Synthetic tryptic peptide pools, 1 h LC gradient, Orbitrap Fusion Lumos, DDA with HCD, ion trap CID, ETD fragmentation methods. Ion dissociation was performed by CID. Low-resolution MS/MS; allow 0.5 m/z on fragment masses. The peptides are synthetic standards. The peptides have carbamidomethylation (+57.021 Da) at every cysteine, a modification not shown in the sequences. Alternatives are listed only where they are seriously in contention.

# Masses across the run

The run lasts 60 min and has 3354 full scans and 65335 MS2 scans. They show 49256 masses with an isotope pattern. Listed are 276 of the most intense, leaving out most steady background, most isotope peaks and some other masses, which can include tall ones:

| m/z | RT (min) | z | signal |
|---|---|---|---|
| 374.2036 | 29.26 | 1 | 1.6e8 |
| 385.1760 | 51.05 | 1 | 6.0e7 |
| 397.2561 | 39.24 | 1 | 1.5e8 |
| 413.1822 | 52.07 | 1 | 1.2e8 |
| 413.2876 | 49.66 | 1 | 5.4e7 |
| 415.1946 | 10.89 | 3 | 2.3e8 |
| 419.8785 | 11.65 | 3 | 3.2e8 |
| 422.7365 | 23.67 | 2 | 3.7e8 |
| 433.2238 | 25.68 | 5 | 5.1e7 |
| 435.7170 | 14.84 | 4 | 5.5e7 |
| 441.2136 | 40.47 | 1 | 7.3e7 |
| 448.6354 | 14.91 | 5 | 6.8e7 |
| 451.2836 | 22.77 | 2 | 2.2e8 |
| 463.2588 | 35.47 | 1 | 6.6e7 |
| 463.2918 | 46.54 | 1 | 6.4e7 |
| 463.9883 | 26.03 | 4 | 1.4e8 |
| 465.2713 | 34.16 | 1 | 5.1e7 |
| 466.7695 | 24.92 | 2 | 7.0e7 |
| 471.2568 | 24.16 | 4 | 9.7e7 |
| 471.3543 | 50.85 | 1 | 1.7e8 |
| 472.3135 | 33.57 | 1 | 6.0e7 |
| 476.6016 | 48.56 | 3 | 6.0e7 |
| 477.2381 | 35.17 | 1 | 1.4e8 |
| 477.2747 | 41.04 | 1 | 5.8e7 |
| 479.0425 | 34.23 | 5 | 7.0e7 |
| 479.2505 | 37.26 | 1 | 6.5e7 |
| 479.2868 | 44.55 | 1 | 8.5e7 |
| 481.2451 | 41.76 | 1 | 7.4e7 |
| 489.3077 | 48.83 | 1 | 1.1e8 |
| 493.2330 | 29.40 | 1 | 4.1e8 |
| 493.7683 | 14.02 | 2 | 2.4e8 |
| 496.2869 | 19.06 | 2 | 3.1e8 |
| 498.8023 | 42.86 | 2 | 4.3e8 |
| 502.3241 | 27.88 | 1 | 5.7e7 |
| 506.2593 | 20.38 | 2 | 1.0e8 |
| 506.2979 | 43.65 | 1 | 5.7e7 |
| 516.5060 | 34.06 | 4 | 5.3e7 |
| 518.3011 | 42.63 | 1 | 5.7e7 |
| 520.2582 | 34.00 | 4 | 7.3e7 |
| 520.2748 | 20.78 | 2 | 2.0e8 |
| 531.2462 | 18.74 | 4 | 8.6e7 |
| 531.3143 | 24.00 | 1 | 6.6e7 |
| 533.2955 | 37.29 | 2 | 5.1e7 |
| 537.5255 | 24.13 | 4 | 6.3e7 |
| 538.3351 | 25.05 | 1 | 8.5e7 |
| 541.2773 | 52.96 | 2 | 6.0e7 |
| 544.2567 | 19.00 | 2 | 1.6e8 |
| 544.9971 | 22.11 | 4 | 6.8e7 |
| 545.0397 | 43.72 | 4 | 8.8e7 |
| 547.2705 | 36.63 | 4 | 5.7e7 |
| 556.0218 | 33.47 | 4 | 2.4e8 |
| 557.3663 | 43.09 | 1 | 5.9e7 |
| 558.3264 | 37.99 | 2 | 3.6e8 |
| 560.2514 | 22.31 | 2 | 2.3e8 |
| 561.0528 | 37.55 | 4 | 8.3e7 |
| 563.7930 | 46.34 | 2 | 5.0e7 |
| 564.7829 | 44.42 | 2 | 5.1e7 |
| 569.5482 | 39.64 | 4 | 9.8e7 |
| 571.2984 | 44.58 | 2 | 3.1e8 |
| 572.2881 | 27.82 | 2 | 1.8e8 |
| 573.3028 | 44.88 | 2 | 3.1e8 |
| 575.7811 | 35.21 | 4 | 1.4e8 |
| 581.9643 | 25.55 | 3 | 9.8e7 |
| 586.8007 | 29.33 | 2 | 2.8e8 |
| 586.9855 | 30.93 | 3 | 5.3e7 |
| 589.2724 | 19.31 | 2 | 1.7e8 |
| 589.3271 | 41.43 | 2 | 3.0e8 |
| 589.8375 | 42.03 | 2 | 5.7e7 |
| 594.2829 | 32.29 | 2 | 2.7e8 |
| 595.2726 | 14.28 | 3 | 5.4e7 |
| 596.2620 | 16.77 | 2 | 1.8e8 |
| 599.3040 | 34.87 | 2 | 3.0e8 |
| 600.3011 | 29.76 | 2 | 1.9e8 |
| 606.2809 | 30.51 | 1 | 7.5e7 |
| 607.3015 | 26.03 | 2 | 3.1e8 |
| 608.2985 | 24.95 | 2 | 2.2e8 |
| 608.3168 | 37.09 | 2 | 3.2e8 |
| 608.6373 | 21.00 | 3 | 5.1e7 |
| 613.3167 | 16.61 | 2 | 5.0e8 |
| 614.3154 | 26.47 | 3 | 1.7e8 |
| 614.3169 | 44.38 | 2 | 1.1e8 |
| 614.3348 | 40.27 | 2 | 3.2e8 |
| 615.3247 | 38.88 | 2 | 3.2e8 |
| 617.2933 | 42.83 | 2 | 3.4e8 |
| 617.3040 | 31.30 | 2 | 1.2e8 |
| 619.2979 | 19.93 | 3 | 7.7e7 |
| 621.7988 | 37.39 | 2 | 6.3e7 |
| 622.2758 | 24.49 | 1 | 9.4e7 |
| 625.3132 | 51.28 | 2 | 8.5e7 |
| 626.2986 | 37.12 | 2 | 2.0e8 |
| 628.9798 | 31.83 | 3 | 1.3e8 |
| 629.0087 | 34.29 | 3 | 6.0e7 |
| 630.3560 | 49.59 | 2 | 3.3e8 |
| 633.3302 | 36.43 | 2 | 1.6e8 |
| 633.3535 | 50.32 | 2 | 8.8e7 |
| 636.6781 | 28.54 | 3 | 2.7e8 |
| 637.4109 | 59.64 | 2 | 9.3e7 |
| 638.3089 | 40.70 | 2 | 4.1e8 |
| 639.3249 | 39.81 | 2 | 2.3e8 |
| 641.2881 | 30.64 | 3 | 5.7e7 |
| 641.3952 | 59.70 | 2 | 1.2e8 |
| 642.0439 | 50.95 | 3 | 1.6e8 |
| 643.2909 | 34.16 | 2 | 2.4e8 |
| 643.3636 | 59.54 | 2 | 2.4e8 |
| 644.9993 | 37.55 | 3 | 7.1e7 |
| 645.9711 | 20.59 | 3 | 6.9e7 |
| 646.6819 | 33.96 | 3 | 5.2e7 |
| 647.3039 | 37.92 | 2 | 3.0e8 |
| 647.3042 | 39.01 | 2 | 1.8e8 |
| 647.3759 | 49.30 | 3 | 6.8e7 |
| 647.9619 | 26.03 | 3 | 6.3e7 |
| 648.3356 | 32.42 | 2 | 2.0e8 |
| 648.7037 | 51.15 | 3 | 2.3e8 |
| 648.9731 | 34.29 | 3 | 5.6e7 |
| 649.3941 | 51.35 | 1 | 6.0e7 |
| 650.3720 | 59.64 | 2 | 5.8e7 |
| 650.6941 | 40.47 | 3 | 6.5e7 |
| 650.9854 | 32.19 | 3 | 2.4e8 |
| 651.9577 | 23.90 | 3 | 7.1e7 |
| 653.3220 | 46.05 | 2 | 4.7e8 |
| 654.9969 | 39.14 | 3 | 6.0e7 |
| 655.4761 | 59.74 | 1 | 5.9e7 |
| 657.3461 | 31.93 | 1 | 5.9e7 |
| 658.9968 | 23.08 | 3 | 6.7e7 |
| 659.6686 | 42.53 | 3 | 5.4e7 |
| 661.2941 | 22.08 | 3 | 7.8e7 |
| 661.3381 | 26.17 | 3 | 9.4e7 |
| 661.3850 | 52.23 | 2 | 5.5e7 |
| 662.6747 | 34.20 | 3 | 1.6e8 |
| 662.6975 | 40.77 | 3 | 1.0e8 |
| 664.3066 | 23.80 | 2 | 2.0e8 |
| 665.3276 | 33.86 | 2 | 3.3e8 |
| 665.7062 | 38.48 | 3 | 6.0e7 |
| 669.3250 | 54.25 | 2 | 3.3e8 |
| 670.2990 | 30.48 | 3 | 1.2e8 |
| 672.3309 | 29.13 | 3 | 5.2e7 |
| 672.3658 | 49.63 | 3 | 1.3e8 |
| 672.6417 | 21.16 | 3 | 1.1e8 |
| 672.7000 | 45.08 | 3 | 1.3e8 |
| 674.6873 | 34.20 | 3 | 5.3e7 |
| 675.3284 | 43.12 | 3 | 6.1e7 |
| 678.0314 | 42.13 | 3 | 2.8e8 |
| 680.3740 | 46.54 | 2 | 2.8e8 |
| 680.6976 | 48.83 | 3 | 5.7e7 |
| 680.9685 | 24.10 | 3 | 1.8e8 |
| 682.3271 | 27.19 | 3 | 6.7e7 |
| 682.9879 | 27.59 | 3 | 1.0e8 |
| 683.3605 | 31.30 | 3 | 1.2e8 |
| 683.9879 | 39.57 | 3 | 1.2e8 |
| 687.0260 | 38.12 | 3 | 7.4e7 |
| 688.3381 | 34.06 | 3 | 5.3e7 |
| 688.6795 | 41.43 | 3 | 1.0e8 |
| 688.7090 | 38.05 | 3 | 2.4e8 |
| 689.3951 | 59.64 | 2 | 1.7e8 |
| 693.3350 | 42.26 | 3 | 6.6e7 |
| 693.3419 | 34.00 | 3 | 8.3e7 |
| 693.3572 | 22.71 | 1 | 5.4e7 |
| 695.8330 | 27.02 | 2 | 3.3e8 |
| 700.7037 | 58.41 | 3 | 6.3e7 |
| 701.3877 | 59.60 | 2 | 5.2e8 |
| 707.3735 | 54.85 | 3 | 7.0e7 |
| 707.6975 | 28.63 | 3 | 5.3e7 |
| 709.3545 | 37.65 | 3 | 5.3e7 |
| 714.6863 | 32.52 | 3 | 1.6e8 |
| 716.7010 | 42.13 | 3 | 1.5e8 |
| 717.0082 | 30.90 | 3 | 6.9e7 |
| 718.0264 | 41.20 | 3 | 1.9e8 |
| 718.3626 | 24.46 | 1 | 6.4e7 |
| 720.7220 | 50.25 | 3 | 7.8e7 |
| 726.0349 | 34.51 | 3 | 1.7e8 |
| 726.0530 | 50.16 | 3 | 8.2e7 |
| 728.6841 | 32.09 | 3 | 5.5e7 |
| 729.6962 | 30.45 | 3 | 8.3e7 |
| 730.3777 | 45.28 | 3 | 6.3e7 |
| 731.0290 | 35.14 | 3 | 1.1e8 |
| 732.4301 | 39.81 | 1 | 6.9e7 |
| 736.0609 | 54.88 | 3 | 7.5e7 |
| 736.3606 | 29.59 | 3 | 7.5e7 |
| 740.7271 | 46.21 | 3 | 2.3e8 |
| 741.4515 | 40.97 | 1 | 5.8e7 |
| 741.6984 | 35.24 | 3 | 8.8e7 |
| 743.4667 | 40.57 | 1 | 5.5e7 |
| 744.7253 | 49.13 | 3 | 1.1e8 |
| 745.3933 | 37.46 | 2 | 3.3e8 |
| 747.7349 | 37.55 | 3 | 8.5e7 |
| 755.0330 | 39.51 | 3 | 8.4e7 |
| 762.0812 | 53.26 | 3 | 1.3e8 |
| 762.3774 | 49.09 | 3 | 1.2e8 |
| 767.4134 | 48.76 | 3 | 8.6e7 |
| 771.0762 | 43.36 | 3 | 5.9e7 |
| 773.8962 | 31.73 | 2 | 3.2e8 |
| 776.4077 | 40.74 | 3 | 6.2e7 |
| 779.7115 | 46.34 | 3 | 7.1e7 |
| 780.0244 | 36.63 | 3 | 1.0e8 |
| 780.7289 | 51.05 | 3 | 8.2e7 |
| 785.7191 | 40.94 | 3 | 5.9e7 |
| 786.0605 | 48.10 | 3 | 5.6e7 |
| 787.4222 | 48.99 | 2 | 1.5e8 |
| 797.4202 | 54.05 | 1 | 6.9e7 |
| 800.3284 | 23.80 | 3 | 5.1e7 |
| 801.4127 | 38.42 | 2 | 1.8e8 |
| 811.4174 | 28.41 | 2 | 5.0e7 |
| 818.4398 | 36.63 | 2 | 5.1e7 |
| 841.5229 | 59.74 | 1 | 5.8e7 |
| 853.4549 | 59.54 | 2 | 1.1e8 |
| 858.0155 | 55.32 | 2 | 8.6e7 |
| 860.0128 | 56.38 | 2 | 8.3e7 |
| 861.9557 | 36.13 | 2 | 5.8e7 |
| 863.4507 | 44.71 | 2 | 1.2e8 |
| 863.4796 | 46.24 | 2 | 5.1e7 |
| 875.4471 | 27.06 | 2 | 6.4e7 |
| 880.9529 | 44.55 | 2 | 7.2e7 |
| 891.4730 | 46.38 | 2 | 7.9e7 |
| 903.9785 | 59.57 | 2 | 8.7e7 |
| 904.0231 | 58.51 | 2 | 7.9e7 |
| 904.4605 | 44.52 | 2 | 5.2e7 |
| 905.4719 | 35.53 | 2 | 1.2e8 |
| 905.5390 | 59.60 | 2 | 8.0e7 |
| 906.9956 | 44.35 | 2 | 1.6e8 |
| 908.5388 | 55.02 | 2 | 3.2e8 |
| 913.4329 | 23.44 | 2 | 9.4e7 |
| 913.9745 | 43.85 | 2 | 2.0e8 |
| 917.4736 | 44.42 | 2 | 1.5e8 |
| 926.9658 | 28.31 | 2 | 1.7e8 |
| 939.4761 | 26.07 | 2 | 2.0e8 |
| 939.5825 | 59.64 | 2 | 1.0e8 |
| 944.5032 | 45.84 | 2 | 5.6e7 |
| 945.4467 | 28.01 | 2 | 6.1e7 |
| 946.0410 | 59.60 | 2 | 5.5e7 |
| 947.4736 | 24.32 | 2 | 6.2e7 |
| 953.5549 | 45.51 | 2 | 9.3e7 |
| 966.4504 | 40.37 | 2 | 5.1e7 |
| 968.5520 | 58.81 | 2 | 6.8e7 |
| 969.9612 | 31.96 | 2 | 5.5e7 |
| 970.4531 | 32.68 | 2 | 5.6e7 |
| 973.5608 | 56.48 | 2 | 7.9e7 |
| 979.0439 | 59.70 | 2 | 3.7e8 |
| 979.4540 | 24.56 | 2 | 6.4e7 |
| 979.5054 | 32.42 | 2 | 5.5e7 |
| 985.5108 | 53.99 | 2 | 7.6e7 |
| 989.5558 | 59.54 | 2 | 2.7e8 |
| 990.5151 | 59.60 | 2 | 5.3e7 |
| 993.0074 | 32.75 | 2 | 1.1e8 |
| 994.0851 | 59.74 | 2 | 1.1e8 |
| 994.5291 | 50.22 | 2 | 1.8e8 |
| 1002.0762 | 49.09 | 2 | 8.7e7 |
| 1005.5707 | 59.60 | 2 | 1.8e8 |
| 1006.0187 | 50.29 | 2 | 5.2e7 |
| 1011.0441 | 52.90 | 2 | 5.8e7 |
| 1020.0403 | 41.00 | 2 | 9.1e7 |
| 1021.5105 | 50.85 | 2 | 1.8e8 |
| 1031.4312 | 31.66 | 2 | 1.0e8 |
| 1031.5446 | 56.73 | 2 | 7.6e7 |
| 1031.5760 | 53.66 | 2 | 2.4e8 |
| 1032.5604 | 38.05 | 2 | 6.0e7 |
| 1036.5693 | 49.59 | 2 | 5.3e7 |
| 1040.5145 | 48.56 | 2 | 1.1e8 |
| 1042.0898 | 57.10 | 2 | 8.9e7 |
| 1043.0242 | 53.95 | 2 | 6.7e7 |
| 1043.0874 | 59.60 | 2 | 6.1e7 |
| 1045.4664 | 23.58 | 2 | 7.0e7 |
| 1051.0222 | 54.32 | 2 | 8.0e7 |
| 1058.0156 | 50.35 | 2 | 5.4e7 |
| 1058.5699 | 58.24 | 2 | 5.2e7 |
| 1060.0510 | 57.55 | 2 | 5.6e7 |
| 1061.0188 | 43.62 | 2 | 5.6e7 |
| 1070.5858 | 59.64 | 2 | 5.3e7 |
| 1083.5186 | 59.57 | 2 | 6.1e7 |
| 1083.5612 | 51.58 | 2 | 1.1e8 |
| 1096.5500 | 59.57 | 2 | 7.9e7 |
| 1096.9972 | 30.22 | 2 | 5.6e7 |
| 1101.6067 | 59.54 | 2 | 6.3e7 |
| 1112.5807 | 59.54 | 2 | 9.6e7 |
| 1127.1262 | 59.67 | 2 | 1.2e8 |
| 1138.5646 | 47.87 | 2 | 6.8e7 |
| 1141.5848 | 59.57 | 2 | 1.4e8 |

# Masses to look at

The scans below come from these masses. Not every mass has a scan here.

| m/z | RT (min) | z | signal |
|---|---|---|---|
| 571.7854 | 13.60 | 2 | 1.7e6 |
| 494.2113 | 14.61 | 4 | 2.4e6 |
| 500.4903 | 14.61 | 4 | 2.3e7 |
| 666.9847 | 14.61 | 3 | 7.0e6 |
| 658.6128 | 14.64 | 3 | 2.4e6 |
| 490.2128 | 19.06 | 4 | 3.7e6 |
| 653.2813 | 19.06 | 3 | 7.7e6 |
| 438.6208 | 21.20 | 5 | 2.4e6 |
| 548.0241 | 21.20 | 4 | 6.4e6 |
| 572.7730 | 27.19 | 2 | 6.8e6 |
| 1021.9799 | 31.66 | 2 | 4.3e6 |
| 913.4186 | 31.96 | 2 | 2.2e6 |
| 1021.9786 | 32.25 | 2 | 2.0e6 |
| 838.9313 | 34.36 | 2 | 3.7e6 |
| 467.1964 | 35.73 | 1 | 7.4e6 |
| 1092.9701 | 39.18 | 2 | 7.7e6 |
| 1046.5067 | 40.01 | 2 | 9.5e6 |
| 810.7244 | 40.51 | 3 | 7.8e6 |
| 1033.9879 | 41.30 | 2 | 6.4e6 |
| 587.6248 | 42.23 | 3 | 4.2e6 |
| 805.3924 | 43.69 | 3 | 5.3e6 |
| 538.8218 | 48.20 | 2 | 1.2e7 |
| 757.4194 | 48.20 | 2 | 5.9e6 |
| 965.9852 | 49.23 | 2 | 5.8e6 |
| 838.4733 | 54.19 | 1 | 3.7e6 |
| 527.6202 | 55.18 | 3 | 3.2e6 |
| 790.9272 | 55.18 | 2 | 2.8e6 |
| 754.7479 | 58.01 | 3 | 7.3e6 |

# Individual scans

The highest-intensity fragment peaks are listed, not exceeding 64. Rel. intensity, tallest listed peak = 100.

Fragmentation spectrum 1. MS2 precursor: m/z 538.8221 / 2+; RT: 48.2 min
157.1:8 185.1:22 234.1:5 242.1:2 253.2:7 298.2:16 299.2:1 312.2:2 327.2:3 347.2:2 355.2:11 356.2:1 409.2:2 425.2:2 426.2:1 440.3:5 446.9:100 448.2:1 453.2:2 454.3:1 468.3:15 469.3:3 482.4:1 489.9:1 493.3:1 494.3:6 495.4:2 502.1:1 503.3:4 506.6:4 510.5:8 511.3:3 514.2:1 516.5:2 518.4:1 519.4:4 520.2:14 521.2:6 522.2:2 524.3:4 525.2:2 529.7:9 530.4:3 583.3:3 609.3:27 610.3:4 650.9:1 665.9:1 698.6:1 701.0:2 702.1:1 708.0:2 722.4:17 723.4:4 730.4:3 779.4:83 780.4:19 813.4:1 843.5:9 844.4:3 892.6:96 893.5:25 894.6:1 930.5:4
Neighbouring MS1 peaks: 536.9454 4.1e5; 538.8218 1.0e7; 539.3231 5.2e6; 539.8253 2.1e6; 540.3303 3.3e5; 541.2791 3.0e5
Fragment assignments: 157.1 (a2) | 185.1 (b2) | 234.1 (y2) | 298.2 (b3) | 327.2 (a4) | 347.2 (y3) | 355.2 (b4) | 356.2 (b4 isotope) | 440.3 (a5) | 446.9 (y8++) | 468.3 (b5) | 469.3 (b5 isotope) | 494.3 (y4) | 495.4 (y4 isotope) | 503.3 (y9++) | 529.7 (p-H2O++) | 583.3 (b6) | 609.3 (y5) | 610.3 (y5 isotope) | 722.4 (y6) | 723.4 (y6 isotope) | 730.4 (b7) | 779.4 (y7) | 780.4 (y7 isotope) | 843.5 (b8) | 844.4 (b8 isotope) | 892.6 (y8) | 893.5 (y8 isotope) | 930.5 (b9)
Potential peptides:
1. AIIGIDFLSK (prob. 99%)

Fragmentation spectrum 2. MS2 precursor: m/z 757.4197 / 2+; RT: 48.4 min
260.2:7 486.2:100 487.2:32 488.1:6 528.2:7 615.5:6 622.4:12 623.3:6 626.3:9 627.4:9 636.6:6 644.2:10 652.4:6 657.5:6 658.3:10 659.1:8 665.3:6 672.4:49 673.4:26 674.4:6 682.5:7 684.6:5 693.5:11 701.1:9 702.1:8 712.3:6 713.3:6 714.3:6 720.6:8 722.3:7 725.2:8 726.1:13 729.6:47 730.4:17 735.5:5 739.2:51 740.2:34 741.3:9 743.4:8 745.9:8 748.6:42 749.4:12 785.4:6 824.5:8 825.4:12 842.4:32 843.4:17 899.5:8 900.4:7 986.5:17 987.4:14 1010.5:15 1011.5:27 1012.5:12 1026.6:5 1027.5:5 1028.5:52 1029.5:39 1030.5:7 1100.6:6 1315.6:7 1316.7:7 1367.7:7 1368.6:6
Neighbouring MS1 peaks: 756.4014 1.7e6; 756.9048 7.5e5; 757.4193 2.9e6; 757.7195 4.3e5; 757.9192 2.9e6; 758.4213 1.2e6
Fragment assignments: 260.2 (y2) | 486.2 (y4) | 487.2 (y4 isotope) | 528.2 (b5) | 658.3 (y11++) | 672.4 (y5) | 673.4 (y5 isotope) | 712.3 (b7-NH3) | 748.6 (p-H2O++) | 749.4 (p-NH3++) | 785.4 (y6) | 824.5 (b8-H2O) | 825.4 (b8-NH3) | 842.4 (b8) | 843.4 (b8 isotope) | 899.5 (y7) | 986.5 (y8) | 1010.5 (b9-H2O) | 1011.5 (b9-NH3) | 1012.5 (b9-NH3 isotope) | 1028.5 (b9) | 1029.5 (b9 isotope) | 1315.6 (y11) | 1316.7 (y11 isotope) | 1367.7 (b12) | 1368.6 (b12 isotope)
Potential peptides:
1. VVSELSNIWPELK (prob. 99%)

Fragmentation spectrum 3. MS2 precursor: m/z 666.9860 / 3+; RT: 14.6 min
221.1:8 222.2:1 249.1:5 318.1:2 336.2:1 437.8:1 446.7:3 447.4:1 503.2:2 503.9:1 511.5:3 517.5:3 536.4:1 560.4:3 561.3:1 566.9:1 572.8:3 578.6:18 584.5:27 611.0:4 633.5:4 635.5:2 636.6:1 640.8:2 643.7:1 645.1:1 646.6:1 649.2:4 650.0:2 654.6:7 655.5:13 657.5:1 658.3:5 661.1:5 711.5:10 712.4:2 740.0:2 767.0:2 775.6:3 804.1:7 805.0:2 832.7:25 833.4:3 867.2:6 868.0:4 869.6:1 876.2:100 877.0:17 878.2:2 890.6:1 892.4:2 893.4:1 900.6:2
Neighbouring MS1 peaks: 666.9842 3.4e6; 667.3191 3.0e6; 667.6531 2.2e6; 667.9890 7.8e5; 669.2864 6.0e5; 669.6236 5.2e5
Fragment assignments: 221.1 (a2) | 249.1 (b2) | 446.7 (y8++) | 517.5 (y14+++) | 584.5 (y17+++) | 611.0 (y11++) | 633.5 (y18+++) | 654.6 (y12++) | 658.3 (y6) | 661.1 (p-H2O+++) | 711.5 (y13++) | 775.6 (y14++) | 804.1 (y15++) | 832.7 (y16++) | 876.2 (y17++)
Potential peptides:
1. TFSGGQNSTNLPHGHSTTR (prob. 99%)

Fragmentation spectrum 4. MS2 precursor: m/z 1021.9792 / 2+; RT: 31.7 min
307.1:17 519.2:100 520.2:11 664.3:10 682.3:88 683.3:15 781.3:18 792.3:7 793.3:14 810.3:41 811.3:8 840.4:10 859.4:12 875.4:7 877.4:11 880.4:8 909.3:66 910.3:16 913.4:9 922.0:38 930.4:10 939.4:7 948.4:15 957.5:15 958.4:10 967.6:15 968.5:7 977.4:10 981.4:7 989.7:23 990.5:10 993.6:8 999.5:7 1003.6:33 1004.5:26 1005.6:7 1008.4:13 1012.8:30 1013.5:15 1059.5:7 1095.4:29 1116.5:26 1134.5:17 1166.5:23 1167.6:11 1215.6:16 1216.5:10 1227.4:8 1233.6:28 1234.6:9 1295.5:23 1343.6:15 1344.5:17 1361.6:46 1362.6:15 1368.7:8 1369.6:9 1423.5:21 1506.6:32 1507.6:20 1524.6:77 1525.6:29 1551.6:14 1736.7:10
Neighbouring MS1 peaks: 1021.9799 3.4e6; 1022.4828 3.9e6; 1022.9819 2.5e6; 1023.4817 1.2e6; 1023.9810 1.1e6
Fragment assignments: 307.1 (y2) | 519.2 (y4) | 520.2 (y4 isotope) | 682.3 (y5) | 683.3 (y5 isotope) | 792.3 (y6-H2O) | 793.3 (y6-NH3) | 810.3 (y6) | 811.3 (y6 isotope) | 840.4 (y15++) | 859.4 (b8-H2O) | 877.4 (b8) | 909.3 (y7) | 910.3 (y7 isotope) | 922.0 (y16++) | 930.4 (b9-H2O) | 948.4 (b9) | 1008.4 (y8) | 1012.8 (p-H2O++) | 1095.4 (y9) | 1116.5 (b11-H2O) | 1134.5 (b11) | 1166.5 (y10) | 1167.6 (y10 isotope) | 1215.6 (b12-H2O) | 1233.6 (b12) | 1234.6 (b12 isotope) | 1295.5 (y11) | 1343.6 (b13-H2O) | 1344.5 (b13-NH3) | 1361.6 (b13) | 1362.6 (b13 isotope) | 1423.5 (y12) | 1506.6 (b14-H2O) | 1507.6 (b14-H2O isotope) | 1524.6 (b14) | 1525.6 (b14 isotope) | 1551.6 (y13) | 1736.7 (b16)
Potential peptides:
1. SLYGAQQEASVVQYPDCK (prob. 99%)

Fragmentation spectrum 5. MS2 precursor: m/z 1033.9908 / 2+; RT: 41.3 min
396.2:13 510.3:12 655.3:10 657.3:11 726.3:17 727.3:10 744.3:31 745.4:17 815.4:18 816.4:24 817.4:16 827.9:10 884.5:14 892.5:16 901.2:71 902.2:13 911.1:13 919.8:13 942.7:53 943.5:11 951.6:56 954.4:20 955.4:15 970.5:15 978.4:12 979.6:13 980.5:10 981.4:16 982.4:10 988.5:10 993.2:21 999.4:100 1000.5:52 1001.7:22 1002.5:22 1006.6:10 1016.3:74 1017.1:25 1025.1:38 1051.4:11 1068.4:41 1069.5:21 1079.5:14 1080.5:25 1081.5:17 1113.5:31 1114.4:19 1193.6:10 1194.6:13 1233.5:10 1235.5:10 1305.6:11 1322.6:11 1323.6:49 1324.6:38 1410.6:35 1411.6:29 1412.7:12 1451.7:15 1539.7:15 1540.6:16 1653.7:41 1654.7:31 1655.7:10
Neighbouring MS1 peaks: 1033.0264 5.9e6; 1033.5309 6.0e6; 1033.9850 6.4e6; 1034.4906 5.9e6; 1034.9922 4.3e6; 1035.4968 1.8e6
Fragment assignments: 510.3 (b5-H2O) | 655.3 (y5) | 657.3 (b6) | 726.3 (b7-H2O) | 727.3 (b7-H2O isotope) | 744.3 (b7) | 745.4 (b7 isotope) | 815.4 (y6) | 884.5 (y15++) | 901.2 (b16++) | 951.6 (b17++) | 954.4 (b9) | 955.4 (b9 isotope) | 981.4 (y8-H2O) | 999.4 (y8) | 1000.5 (y8 isotope) | 1025.1 (p-H2O++) | 1051.4 (b10-NH3) | 1068.4 (b10) | 1069.5 (b10 isotope) | 1113.5 (y9) | 1114.4 (y9 isotope) | 1235.5 (b12-NH3) | 1305.6 (y11-H2O) | 1323.6 (y11) | 1324.6 (y11 isotope) | 1410.6 (y12) | 1411.6 (y12 isotope) | 1539.7 (y13) | 1540.6 (b14) | 1653.7 (b15) | 1654.7 (b15 isotope)
Potential peptides:
1. EVAEVESPLNPSCKIM(+15.99)TF (prob. 99%)

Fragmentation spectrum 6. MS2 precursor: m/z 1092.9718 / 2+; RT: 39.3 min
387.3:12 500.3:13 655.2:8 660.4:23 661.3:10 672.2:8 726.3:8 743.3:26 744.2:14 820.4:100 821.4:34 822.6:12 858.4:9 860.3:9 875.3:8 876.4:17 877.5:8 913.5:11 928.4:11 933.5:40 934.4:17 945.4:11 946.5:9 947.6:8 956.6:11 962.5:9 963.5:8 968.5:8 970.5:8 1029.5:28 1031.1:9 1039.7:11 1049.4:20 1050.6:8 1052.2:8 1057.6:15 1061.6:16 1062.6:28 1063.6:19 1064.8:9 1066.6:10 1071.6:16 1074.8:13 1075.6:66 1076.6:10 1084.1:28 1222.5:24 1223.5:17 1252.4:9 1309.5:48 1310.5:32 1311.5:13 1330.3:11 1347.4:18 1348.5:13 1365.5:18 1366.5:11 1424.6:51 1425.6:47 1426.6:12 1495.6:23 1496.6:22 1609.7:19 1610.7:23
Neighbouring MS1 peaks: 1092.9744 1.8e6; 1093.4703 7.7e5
Fragment assignments: 387.3 (y3) | 500.3 (y4) | 655.2 (y10++) | 660.4 (y5) | 661.3 (y5 isotope) | 672.2 (b7-H2O) | 743.3 (b8-H2O) | 820.4 (y6) | 821.4 (y6 isotope) | 858.4 (b9-H2O) | 876.4 (b9) | 877.5 (b9 isotope) | 933.5 (y7) | 934.4 (y7 isotope) | 945.4 (b10-H2O) | 956.6 (y16++) | 1062.6 (y8) | 1063.6 (y8 isotope) | 1084.1 (p-H2O++) | 1222.5 (y9) | 1223.5 (y9 isotope) | 1252.4 (b12) | 1309.5 (y10) | 1310.5 (y10 isotope) | 1347.4 (b13-H2O) | 1365.5 (b13) | 1366.5 (b13 isotope) | 1424.6 (y11) | 1425.6 (y11 isotope) | 1495.6 (y12) | 1496.6 (y12 isotope) | 1609.7 (y13) | 1610.7 (y13 isotope)
Potential peptides:
1. EGSSSQNADSCEICCLVLR (prob. 99%)

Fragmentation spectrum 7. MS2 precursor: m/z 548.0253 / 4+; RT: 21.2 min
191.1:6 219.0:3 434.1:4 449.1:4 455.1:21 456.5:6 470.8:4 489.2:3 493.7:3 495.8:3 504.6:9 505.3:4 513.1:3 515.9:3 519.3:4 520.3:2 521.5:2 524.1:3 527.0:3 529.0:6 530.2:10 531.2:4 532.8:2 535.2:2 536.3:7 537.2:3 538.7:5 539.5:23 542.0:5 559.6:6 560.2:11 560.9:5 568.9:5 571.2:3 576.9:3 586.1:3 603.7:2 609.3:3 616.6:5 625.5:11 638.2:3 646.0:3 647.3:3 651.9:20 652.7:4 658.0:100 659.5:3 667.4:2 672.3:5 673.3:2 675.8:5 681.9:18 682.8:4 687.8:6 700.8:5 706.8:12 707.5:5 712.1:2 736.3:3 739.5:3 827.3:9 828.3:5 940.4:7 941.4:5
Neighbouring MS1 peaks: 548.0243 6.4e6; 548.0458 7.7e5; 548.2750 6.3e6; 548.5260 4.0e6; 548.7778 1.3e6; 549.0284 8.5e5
Fragment assignments: 191.1 (a2) | 219.0 (b2) | 434.1 (y4) | 455.1 (y12+++) | 504.6 (y9++) | 560.2 (y10-NH3++ or y10-H2O++) | 568.9 (y10++) | 571.2 (y5) | 625.5 (y11++) | 658.0 (y17+++) | 672.3 (y6) | 673.3 (y6 isotope) | 681.9 (y12++ or b18+++) | 706.8 (y18+++) | 739.5 (y13++) | 827.3 (b7) | 828.3 (b7 isotope) | 940.4 (b8) | 941.4 (b8 isotope)
Potential peptides:
1. AFYRSSDLIQHQATHTGEK (prob. 99%)

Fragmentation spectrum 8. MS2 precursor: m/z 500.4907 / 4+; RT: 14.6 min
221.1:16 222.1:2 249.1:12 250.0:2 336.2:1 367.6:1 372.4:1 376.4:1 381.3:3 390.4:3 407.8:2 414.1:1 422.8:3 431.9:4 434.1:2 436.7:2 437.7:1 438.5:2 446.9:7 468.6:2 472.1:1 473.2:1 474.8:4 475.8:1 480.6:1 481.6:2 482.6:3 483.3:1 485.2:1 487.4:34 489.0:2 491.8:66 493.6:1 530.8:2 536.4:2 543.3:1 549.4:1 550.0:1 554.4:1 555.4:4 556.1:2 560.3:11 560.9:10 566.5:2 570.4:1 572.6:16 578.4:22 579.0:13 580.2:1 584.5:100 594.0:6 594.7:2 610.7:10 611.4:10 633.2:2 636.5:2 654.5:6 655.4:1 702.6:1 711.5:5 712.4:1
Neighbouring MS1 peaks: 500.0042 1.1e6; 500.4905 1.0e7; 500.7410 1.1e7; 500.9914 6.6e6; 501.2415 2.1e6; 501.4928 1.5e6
The same neutral mass as scan 3, at another charge and at about the same time. Shared peaks include that scan's b2, y8++, y11++, y12++, y13++ and y17+++.
Fragment assignments: 221.1 (a2) | 249.1 (b2) | 431.9 (b9-H2O++) | 446.9 (y8++) | 474.8 (y13+++) | 560.3 (y10++ or b6-H2O) | 578.4 (b6 or y17-H2O+++) | 584.5 (y17+++) | 594.0 (b12-H2O++) | 610.7 (y11++) | 654.5 (y12++) | 711.5 (y13++)
Potential peptides:
1. TFSGGQNSTNLPHGHSTTR (prob. 99%)

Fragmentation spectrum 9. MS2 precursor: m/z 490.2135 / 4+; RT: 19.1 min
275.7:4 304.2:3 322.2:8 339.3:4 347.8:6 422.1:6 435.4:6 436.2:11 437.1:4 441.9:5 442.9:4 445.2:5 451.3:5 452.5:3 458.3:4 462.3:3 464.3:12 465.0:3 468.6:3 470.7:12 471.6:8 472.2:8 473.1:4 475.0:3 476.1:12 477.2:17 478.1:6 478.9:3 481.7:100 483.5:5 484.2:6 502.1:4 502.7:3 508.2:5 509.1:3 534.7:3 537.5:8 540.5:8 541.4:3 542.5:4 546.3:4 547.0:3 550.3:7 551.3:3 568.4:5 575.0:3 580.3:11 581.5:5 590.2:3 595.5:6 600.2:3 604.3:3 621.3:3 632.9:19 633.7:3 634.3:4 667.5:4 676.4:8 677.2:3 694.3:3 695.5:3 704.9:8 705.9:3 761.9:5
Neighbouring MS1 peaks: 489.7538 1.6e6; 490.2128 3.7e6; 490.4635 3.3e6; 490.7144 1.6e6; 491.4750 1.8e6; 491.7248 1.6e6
Fragment assignments: 322.2 (y2) | 436.2 (y3) | 437.1 (y3 isotope) | 550.3 (y4) | 551.3 (y4 isotope) | 632.9 (b11++) | 694.3 (y6)
Potential peptides:
1. GVSMKHYDCGESGNNFR (prob. 99%)

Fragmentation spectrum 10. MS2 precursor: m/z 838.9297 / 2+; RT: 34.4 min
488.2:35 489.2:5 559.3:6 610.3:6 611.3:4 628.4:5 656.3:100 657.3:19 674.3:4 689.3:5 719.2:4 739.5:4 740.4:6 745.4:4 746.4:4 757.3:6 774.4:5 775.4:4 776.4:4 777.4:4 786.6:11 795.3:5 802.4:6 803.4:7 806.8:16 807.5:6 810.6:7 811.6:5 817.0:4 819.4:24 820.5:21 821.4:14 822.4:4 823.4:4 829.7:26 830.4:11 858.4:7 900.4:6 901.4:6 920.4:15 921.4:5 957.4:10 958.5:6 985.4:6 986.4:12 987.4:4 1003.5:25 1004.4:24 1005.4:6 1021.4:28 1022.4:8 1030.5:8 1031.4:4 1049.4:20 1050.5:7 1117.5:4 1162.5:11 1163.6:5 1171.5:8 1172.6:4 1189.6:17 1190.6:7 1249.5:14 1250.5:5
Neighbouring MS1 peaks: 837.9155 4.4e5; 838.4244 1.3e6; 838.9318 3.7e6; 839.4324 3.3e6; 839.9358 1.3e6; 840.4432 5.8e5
Fragment assignments: 488.2 (y4) | 489.2 (y4 isotope) | 559.3 (y5) | 610.3 (b6-H2O) | 628.4 (b6) | 656.3 (y6) | 657.3 (y6 isotope) | 740.4 (b7-NH3) | 757.3 (b7) | 786.6 (b14++) | 802.4 (y7-NH3) | 819.4 (y7) | 829.7 (p-H2O++) | 858.4 (b8) | 920.4 (y8) | 921.4 (y8 isotope) | 1003.5 (b9-H2O) | 1021.4 (b9) | 1022.4 (b9 isotope) | 1049.4 (y9) | 1050.5 (y9 isotope) | 1162.5 (y10) | 1163.6 (y10 isotope) | 1171.5 (b11-H2O) | 1189.6 (b11) | 1190.6 (b11 isotope) | 1249.5 (y11) | 1250.5 (y11 isotope)
Potential peptides:
1. LSNLSLETYPAPRES (prob. 99%)

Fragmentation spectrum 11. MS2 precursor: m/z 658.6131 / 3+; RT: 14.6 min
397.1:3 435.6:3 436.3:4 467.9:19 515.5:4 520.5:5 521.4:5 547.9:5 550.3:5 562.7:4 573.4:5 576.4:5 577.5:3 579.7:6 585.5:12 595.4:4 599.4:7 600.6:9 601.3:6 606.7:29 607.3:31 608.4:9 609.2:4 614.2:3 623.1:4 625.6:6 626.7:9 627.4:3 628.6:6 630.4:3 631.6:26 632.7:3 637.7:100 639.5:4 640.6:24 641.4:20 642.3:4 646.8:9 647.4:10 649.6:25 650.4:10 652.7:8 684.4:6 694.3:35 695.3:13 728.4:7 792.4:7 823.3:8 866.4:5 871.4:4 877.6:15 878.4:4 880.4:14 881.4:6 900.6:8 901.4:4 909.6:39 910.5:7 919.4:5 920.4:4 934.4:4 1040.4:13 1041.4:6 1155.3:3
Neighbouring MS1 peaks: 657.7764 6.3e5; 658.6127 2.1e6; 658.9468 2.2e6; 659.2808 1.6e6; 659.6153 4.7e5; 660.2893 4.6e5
Against scan 9, this peptide measures about 15.99 Da heavier. Shared peaks include that scan's y3, y4 and y6. Shifted by that mass, divided by the ion's charge: scan 9's b11++ to 640.6.
Fragment assignments: 436.3 (y3) | 467.9 (b8++) | 547.9 (b9++) | 550.3 (y4) | 600.6 (b16+++ or y15-H2O+++) | 606.7 (y15+++) | 607.3 (y5) | 608.4 (y5 isotope) | 631.6 (b11-H2O++) | 640.6 (b11++) | 684.4 (b12++) | 694.3 (y6) | 695.3 (y6 isotope) | 728.4 (y12++) | 792.4 (y13++) | 823.3 (y7) | 880.4 (y8) | 881.4 (y8 isotope) | 909.6 (y15++) | 934.4 (b8) | 1040.4 (y9) | 1041.4 (y9 isotope)
Potential peptides:
1. GVSM(+15.99)KHYDCGESGNNFR (prob. 99%)

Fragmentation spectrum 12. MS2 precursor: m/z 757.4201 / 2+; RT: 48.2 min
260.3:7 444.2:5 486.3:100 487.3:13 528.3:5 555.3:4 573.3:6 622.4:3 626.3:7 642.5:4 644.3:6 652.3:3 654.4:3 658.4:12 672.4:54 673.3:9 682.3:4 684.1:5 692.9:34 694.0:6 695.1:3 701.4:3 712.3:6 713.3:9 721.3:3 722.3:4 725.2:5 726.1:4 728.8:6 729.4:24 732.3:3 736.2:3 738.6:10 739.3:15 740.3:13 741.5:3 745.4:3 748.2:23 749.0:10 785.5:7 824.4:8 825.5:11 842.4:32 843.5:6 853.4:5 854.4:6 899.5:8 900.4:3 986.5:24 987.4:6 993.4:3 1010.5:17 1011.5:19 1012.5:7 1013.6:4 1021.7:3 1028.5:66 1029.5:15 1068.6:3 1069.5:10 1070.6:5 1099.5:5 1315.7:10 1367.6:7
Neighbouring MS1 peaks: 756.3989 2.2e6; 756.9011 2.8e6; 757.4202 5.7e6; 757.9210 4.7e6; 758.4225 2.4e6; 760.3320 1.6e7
Same precursor as scan 2 and at about the same time. Shared peaks include that scan's y2, y4, y5, y6, y7, y8, y11 and y11++.
Fragment assignments: 260.3 (y2) | 486.3 (y4) | 487.3 (y4 isotope) | 528.3 (b5) | 654.4 (y5-H2O) | 658.4 (y11++) | 672.4 (y5) | 673.3 (y5 isotope) | 701.4 (a7) | 712.3 (b7-NH3) | 729.4 (b7) | 748.2 (p-H2O++) | 785.5 (y6) | 824.4 (b8-H2O) | 825.5 (b8-NH3) | 842.4 (b8) | 843.5 (b8 isotope) | 899.5 (y7) | 900.4 (y7 isotope) | 986.5 (y8) | 987.4 (y8 isotope) | 1010.5 (b9-H2O) | 1011.5 (b9-NH3) | 1012.5 (b9-NH3 isotope) | 1028.5 (b9) | 1029.5 (b9 isotope) | 1099.5 (y9) | 1315.7 (y11) | 1367.6 (b12)
Potential peptides:
1. VVSELSNIWPELK (prob. 99%)

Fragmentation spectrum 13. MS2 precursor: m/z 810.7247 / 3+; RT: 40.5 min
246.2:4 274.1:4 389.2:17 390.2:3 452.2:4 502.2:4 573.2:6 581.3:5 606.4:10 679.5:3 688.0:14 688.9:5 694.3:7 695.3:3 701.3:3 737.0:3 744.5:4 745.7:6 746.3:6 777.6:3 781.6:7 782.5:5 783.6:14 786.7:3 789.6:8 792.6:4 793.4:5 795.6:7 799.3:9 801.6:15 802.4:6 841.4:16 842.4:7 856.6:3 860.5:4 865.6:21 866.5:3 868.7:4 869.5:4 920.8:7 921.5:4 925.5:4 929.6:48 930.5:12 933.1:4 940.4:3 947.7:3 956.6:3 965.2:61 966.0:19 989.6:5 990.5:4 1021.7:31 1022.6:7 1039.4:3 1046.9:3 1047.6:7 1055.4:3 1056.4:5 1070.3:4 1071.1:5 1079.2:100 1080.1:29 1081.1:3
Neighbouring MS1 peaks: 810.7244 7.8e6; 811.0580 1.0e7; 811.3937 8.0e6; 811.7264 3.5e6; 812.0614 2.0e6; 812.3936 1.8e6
Fragment assignments: 246.2 (a2) | 274.1 (b2) | 389.2 (b3) | 390.2 (b3 isotope) | 452.2 (y3) | 502.2 (b4) | 573.2 (b5) | 581.3 (y4) | 606.4 (y9++) | 688.0 (y10++) | 694.3 (y5) | 695.3 (y5 isotope) | 701.3 (b6) | 744.5 (y11++) | 795.6 (b13++) | 801.6 (y12++) | 841.4 (y6) | 842.4 (y6 isotope) | 865.6 (y13++) | 929.6 (y14++) | 940.4 (y7) | 965.2 (y15++) | 1021.7 (y16++) | 1055.4 (y8) | 1056.4 (b9) | 1079.2 (y17++)
Potential peptides:
1. CLDLAQQNLYRDVM(+15.99)LENYR (prob. 99%)

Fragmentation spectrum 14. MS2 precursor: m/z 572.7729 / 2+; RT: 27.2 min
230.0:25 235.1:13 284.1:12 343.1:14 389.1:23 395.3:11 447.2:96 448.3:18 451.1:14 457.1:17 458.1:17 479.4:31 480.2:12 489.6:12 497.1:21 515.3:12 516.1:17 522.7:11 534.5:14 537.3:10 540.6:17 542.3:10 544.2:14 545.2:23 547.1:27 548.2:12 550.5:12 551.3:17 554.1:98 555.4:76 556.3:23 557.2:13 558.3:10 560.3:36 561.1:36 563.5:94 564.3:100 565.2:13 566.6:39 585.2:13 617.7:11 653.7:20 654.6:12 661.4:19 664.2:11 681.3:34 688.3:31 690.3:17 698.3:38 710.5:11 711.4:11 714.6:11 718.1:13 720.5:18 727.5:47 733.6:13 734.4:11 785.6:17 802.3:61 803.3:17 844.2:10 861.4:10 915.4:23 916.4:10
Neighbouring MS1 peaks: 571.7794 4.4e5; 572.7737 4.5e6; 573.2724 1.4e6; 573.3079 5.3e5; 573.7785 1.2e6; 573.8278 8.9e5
Fragment assignments: 230.0 (b2) | 284.1 (y2) | 343.1 (b3) | 447.2 (y3) | 448.3 (y3 isotope) | 457.1 (b4) | 515.3 (y8++) | 560.3 (y4) | 563.5 (p-H2O++) | 585.2 (b5) | 681.3 (b6-NH3) | 688.3 (y5) | 698.3 (b6) | 802.3 (y6) | 803.3 (y6 isotope) | 861.4 (b7) | 915.4 (y7) | 916.4 (y7 isotope)
Potential peptides:
1. DNLNQLYQH (prob. 99%)

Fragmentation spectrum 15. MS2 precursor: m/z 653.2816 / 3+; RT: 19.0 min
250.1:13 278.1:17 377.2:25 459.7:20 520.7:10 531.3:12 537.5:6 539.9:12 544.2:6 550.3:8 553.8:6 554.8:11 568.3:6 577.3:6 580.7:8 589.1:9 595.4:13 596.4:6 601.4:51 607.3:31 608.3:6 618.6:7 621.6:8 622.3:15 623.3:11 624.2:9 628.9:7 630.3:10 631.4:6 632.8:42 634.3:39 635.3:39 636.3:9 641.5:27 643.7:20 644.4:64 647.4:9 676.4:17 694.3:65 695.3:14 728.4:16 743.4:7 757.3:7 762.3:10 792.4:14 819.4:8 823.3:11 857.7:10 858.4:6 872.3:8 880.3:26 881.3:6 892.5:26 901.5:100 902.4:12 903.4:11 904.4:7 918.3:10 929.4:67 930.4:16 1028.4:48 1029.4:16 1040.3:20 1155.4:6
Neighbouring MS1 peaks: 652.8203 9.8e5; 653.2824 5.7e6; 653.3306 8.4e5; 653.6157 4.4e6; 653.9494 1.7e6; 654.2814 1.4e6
The same neutral mass as scan 9, at another charge and at about the same time. Recurring here: that scan's b11++, y4 and y6.
Fragment assignments: 459.7 (b8++) | 520.7 (y9++) | 539.9 (b9++) | 550.3 (y4) | 568.3 (b10++) | 595.4 (b16+++ or y15-H2O+++) | 601.4 (y15+++) | 607.3 (y5) | 608.3 (y5 isotope) | 622.3 (b6-H2O) | 632.8 (b11++) | 634.3 (y16+++) | 647.4 (p-H2O+++) | 676.4 (b12++) | 694.3 (y6) | 695.3 (y6 isotope) | 728.4 (y12++) | 792.4 (y13++) | 823.3 (y7) | 857.7 (y14++) | 880.3 (y8) | 881.3 (y8 isotope) | 892.5 (b16++ or y15-H2O++) | 901.5 (y15++) | 918.3 (b8) | 1040.3 (y9) | 1155.4 (y10)
Potential peptides:
1. GVSMKHYDCGESGNNFR (prob. 99%)

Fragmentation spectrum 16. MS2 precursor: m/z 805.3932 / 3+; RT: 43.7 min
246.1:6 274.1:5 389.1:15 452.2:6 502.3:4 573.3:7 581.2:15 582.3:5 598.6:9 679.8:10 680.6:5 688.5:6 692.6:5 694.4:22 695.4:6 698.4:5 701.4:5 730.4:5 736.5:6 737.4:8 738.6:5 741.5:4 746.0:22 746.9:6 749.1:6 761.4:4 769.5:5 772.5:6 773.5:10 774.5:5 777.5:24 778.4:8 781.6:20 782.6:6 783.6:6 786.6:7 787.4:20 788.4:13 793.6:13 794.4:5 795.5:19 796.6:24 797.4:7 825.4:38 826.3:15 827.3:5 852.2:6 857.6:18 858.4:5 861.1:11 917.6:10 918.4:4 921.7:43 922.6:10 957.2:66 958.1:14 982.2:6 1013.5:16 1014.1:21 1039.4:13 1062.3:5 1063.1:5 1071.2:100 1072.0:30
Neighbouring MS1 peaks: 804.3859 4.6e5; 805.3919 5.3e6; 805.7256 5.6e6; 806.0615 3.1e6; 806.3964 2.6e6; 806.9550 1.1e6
Relative to scan 13, this peptide measures about 15.99 Da lighter. The peaks in common include scan 13's b3, b4, b5, b6, b13++, y3, y4 and y5. Shifted by that mass, divided by the ion's charge: that scan's y6 to 825.4, y8 to 1039.4, y9++ to 598.6, y11++ to 736.5, y12++ to 793.6.
Fragment assignments: 246.1 (a2) | 274.1 (b2) | 389.1 (b3) | 452.2 (y3) | 502.3 (b4) | 573.3 (b5) | 581.2 (y4) | 582.3 (y4 isotope) | 598.6 (y9++) | 688.5 (b11++) | 694.4 (y5) | 695.4 (y5 isotope) | 701.4 (b6) | 736.5 (y11++) | 746.0 (b12++) | 793.6 (y12++) | 795.5 (b13++) | 825.4 (y6) | 826.3 (y6 isotope) | 857.6 (y13++) | 861.1 (b14++) | 917.6 (b15++) | 921.7 (y14++) | 957.2 (y15++) | 982.2 (b16++) | 1013.5 (y16++) | 1039.4 (y8) | 1071.2 (y17++)
Potential peptides:
1. CLDLAQQNLYRDVMLENYR (prob. 99%)

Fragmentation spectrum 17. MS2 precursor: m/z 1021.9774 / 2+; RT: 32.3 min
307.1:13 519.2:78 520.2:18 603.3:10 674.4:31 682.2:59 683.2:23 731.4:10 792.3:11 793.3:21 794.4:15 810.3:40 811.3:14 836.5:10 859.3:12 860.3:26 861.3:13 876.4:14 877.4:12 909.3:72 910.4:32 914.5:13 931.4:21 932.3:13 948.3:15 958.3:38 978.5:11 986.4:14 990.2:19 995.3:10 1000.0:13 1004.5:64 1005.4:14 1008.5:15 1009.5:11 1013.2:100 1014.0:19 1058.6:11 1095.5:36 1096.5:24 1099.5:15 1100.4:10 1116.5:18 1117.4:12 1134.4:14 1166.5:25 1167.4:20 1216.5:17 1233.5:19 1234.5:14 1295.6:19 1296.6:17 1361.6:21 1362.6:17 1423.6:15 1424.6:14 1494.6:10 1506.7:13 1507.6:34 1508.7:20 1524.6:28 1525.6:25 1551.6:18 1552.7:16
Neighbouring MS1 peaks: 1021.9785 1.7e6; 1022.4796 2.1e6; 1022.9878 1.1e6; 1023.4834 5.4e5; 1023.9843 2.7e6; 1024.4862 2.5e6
Same precursor as scan 4. Shared peaks include scan 4's y6, y7, y8, y9, y10, y11, y12 and y13.
Fragment assignments: 307.1 (y2) | 519.2 (y4) | 520.2 (y4 isotope) | 603.3 (b6-NH3) | 682.2 (y5) | 683.2 (y5 isotope) | 792.3 (y6-H2O) | 793.3 (y6-NH3) | 810.3 (y6) | 811.3 (y6 isotope) | 859.3 (b8-H2O) | 860.3 (b8-NH3) | 861.3 (b8-NH3 isotope) | 909.3 (y7) | 910.4 (y7 isotope) | 931.4 (b9-NH3) | 932.3 (b9-NH3 isotope) | 948.3 (b9) | 978.5 (y17++) | 1008.5 (y8) | 1009.5 (y8 isotope) | 1013.2 (p-H2O++) | 1095.5 (y9) | 1096.5 (y9 isotope) | 1116.5 (b11-H2O) | 1134.4 (b11) | 1166.5 (y10) | 1167.4 (y10 isotope) | 1216.5 (b12-NH3) | 1233.5 (b12) | 1234.5 (b12 isotope) | 1295.6 (y11) | 1296.6 (y11 isotope) | 1361.6 (b13) | 1362.6 (b13 isotope) | 1423.6 (y12) | 1424.6 (y12 isotope) | 1506.7 (b14-H2O) | 1524.6 (b14) | 1525.6 (b14 isotope) | 1551.6 (y13) | 1552.7 (y13 isotope)
Potential peptides:
1. SLYGAQQEASVVQYPDCK (prob. 99%)

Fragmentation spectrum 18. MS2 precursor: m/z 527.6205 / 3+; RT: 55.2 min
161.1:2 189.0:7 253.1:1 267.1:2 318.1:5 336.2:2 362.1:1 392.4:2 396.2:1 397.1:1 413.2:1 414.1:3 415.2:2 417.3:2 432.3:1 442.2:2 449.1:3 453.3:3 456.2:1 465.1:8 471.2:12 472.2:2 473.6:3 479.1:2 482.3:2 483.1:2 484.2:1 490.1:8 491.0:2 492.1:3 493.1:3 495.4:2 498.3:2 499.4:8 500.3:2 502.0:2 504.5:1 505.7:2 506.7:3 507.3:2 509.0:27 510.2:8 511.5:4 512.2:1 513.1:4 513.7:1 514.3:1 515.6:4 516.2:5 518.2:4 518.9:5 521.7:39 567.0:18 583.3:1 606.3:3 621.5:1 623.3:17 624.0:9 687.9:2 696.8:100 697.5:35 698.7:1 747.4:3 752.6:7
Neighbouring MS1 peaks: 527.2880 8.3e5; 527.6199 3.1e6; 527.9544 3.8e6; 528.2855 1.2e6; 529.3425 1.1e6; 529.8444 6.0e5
Fragment assignments: 189.0 (b2) | 449.1 (b4) | 518.2 (b5-H2O) | 521.7 (p-H2O+++) | 567.0 (y10++) | 606.3 (y5) | 623.3 (y11++) | 696.8 (y12++) | 747.4 (y13++)
Potential peptides:
1. STFLSVINLLEHHA (prob. 99%)

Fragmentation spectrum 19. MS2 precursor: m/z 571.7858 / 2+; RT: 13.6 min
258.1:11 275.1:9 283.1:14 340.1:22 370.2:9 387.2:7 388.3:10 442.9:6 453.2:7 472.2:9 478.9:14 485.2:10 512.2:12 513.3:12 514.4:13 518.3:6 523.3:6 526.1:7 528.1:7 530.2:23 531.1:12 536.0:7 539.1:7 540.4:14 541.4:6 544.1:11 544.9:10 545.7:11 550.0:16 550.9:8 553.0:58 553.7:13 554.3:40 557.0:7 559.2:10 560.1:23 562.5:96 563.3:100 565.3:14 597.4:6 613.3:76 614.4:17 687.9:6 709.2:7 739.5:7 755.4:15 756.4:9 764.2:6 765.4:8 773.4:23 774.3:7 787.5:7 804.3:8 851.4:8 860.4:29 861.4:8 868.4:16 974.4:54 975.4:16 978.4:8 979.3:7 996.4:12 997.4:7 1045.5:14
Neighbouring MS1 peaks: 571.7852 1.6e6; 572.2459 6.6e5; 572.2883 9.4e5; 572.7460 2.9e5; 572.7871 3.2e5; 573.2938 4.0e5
Fragment assignments: 258.1 (y2-NH3) | 275.1 (y2) | 283.1 (b3) | 370.2 (b4) | 387.2 (y6++) | 388.3 (y3) | 512.2 (b5-H2O) | 523.3 (y9++) | 530.2 (b5) | 562.5 (p-H2O++) | 613.3 (y5) | 614.4 (y5 isotope) | 755.4 (b7 or y6-H2O) | 773.4 (y6) | 774.3 (y6 isotope) | 851.4 (b8-NH3) | 860.4 (y7) | 861.4 (y7 isotope) | 868.4 (b8) | 974.4 (y8) | 975.4 (y8 isotope) | 978.4 (b9-H2O) | 996.4 (b9) | 997.4 (b9 isotope) | 1045.5 (y9)
Potential peptides:
1. PANSCPQIQK (prob. 99%)

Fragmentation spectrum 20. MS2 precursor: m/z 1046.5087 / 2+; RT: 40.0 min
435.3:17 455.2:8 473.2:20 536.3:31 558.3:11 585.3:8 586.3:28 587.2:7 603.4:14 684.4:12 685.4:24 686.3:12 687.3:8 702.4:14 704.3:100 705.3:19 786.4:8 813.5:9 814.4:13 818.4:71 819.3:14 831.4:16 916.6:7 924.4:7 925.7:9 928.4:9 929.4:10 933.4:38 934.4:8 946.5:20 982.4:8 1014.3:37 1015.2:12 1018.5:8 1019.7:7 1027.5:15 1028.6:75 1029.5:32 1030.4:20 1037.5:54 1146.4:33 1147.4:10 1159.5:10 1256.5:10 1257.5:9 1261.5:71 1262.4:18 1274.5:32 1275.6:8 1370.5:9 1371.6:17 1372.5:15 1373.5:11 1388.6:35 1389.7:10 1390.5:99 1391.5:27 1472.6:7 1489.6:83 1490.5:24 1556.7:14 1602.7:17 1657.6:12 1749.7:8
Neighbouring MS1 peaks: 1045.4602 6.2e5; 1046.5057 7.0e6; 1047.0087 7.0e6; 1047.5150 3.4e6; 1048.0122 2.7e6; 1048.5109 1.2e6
Fragment assignments: 435.3 (y3) | 473.2 (b4-NH3) | 536.3 (y4) | 585.3 (b5-H2O) | 586.3 (b5-NH3) | 587.2 (b5-NH3 isotope) | 603.4 (b5) | 684.4 (b6-H2O) | 685.4 (b6-NH3) | 702.4 (b6) | 704.3 (y6) | 705.3 (y6 isotope) | 813.5 (b7-H2O) | 814.4 (b7-NH3) | 818.4 (y7) | 819.3 (y7 isotope) | 831.4 (b7) | 928.4 (b8-H2O) | 929.4 (b8-NH3) | 933.4 (y8) | 934.4 (y8 isotope) | 946.5 (b8) | 982.4 (y17++) | 1027.5 (b9-H2O) | 1037.5 (p-H2O++) | 1146.4 (y10) | 1147.4 (y10 isotope) | 1159.5 (b10) | 1256.5 (b11-H2O) | 1261.5 (y11) | 1262.4 (y11 isotope) | 1274.5 (b11) | 1275.6 (b11 isotope) | 1370.5 (b12-H2O) | 1371.6 (b12-NH3) | 1388.6 (b12) | 1389.7 (b12 isotope) | 1390.5 (y12) | 1391.5 (y12 isotope) | 1472.6 (y13-NH3) | 1489.6 (y13) | 1490.5 (y13 isotope) | 1556.7 (b14) | 1602.7 (y14) | 1657.6 (b15) | 1749.7 (y15)
Potential peptides:
1. QITFIVEDVNDNPATCQK (prob. 99%)

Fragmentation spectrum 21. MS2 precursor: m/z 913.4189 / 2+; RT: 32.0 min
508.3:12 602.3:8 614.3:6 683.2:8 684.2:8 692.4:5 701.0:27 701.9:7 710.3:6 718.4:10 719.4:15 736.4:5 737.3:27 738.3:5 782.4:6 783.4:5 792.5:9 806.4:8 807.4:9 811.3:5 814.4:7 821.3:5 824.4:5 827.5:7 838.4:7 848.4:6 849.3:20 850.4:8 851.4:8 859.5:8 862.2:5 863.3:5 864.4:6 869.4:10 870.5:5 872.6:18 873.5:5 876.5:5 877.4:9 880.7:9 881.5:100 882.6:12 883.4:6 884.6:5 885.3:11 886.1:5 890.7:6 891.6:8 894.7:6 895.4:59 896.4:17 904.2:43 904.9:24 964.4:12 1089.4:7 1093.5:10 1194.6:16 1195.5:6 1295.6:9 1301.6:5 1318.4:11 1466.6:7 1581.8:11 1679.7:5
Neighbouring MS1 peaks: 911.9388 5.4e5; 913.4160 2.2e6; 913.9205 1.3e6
Fragment assignments: 508.3 (y4) | 614.3 (b6-H2O) | 719.4 (y6-H2O) | 737.3 (y6) | 738.3 (y6 isotope) | 850.4 (y7) | 862.2 (b8) | 904.2 (p-H2O++) | 964.4 (y8) | 1089.4 (b10) | 1093.5 (y9) | 1194.6 (y10) | 1195.5 (y10 isotope) | 1295.6 (y11) | 1301.6 (b12-NH3) | 1318.4 (b12) | 1466.6 (y13) | 1581.8 (y14) | 1679.7 (b15)
Potential peptides:
1. PM(+15.99)DGNTTENINDTFIK (prob. 99%)

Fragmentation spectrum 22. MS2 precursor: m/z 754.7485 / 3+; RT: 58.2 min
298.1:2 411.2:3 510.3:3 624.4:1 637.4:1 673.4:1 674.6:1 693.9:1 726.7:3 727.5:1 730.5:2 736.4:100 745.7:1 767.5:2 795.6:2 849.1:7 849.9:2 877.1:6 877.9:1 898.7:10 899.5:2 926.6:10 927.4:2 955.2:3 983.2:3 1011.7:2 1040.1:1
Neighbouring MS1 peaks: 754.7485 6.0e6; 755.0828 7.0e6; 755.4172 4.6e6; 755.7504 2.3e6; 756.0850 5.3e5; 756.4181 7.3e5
Fragment assignments: -
Potential peptides: no confident match

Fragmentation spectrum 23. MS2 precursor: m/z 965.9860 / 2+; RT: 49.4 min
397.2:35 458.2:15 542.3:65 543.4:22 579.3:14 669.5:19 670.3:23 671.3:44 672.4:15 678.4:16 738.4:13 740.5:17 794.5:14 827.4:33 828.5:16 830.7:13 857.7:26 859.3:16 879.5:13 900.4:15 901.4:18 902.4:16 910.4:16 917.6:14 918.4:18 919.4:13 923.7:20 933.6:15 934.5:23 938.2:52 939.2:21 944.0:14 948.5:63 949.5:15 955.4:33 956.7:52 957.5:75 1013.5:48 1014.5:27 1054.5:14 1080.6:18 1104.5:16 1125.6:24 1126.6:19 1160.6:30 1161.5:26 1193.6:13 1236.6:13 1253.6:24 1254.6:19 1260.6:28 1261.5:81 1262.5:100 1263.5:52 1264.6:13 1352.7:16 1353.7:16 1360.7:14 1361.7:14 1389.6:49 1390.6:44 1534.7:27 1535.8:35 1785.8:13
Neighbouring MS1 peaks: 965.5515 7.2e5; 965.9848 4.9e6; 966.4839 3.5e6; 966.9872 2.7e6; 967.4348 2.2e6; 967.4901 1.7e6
Fragment assignments: 458.2 (b3) | 542.3 (y5) | 543.4 (y5 isotope) | 670.3 (b5) | 671.3 (y6) | 672.4 (y6 isotope) | 827.4 (y8) | 828.5 (y8 isotope) | 900.4 (b7-H2O) | 901.4 (b7-NH3) | 918.4 (b7) | 919.4 (b7 isotope) | 1013.5 (y10) | 1014.5 (y10 isotope) | 1104.5 (b9) | 1160.6 (y11) | 1161.5 (b10) | 1260.6 (b11) | 1261.5 (y12) | 1360.7 (y13) | 1361.7 (y13 isotope) | 1389.6 (b12) | 1390.6 (b12 isotope)
Potential peptides:
1. M(+15.99)YFLVTFGEGVEPANLK (prob. 99%)

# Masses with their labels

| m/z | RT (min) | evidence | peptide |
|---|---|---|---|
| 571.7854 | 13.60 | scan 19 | PANSCPQIQK |
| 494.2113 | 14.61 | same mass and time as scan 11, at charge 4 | GVSM(+15.99)KHYDCGESGNNFR |
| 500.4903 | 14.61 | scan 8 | TFSGGQNSTNLPHGHSTTR |
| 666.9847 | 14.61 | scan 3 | TFSGGQNSTNLPHGHSTTR |
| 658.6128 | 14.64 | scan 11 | GVSM(+15.99)KHYDCGESGNNFR |
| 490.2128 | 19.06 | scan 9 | GVSMKHYDCGESGNNFR |
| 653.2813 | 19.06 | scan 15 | GVSMKHYDCGESGNNFR |
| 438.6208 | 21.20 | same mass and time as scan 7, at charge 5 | AFYRSSDLIQHQATHTGEK |
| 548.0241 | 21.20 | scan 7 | AFYRSSDLIQHQATHTGEK |
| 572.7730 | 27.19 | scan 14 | DNLNQLYQH |
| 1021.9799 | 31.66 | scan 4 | SLYGAQQEASVVQYPDCK |
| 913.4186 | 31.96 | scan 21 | PM(+15.99)DGNTTENINDTFIK |
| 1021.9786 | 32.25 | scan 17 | SLYGAQQEASVVQYPDCK |
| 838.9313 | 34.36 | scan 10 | LSNLSLETYPAPRES |
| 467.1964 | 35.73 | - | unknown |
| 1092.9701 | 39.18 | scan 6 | EGSSSQNADSCEICCLVLR |
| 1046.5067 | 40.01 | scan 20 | QITFIVEDVNDNPATCQK |
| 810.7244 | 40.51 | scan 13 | CLDLAQQNLYRDVM(+15.99)LENYR |
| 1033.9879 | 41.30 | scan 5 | EVAEVESPLNPSCKIM(+15.99)TF |
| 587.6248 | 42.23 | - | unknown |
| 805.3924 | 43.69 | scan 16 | CLDLAQQNLYRDVMLENYR |
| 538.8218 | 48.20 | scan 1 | AIIGIDFLSK |
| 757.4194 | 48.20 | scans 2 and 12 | VVSELSNIWPELK |
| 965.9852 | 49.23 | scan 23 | M(+15.99)YFLVTFGEGVEPANLK |
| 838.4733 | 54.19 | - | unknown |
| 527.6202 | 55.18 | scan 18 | STFLSVINLLEHHA |
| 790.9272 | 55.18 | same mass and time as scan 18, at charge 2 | STFLSVINLLEHHA |
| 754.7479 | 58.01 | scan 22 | unknown |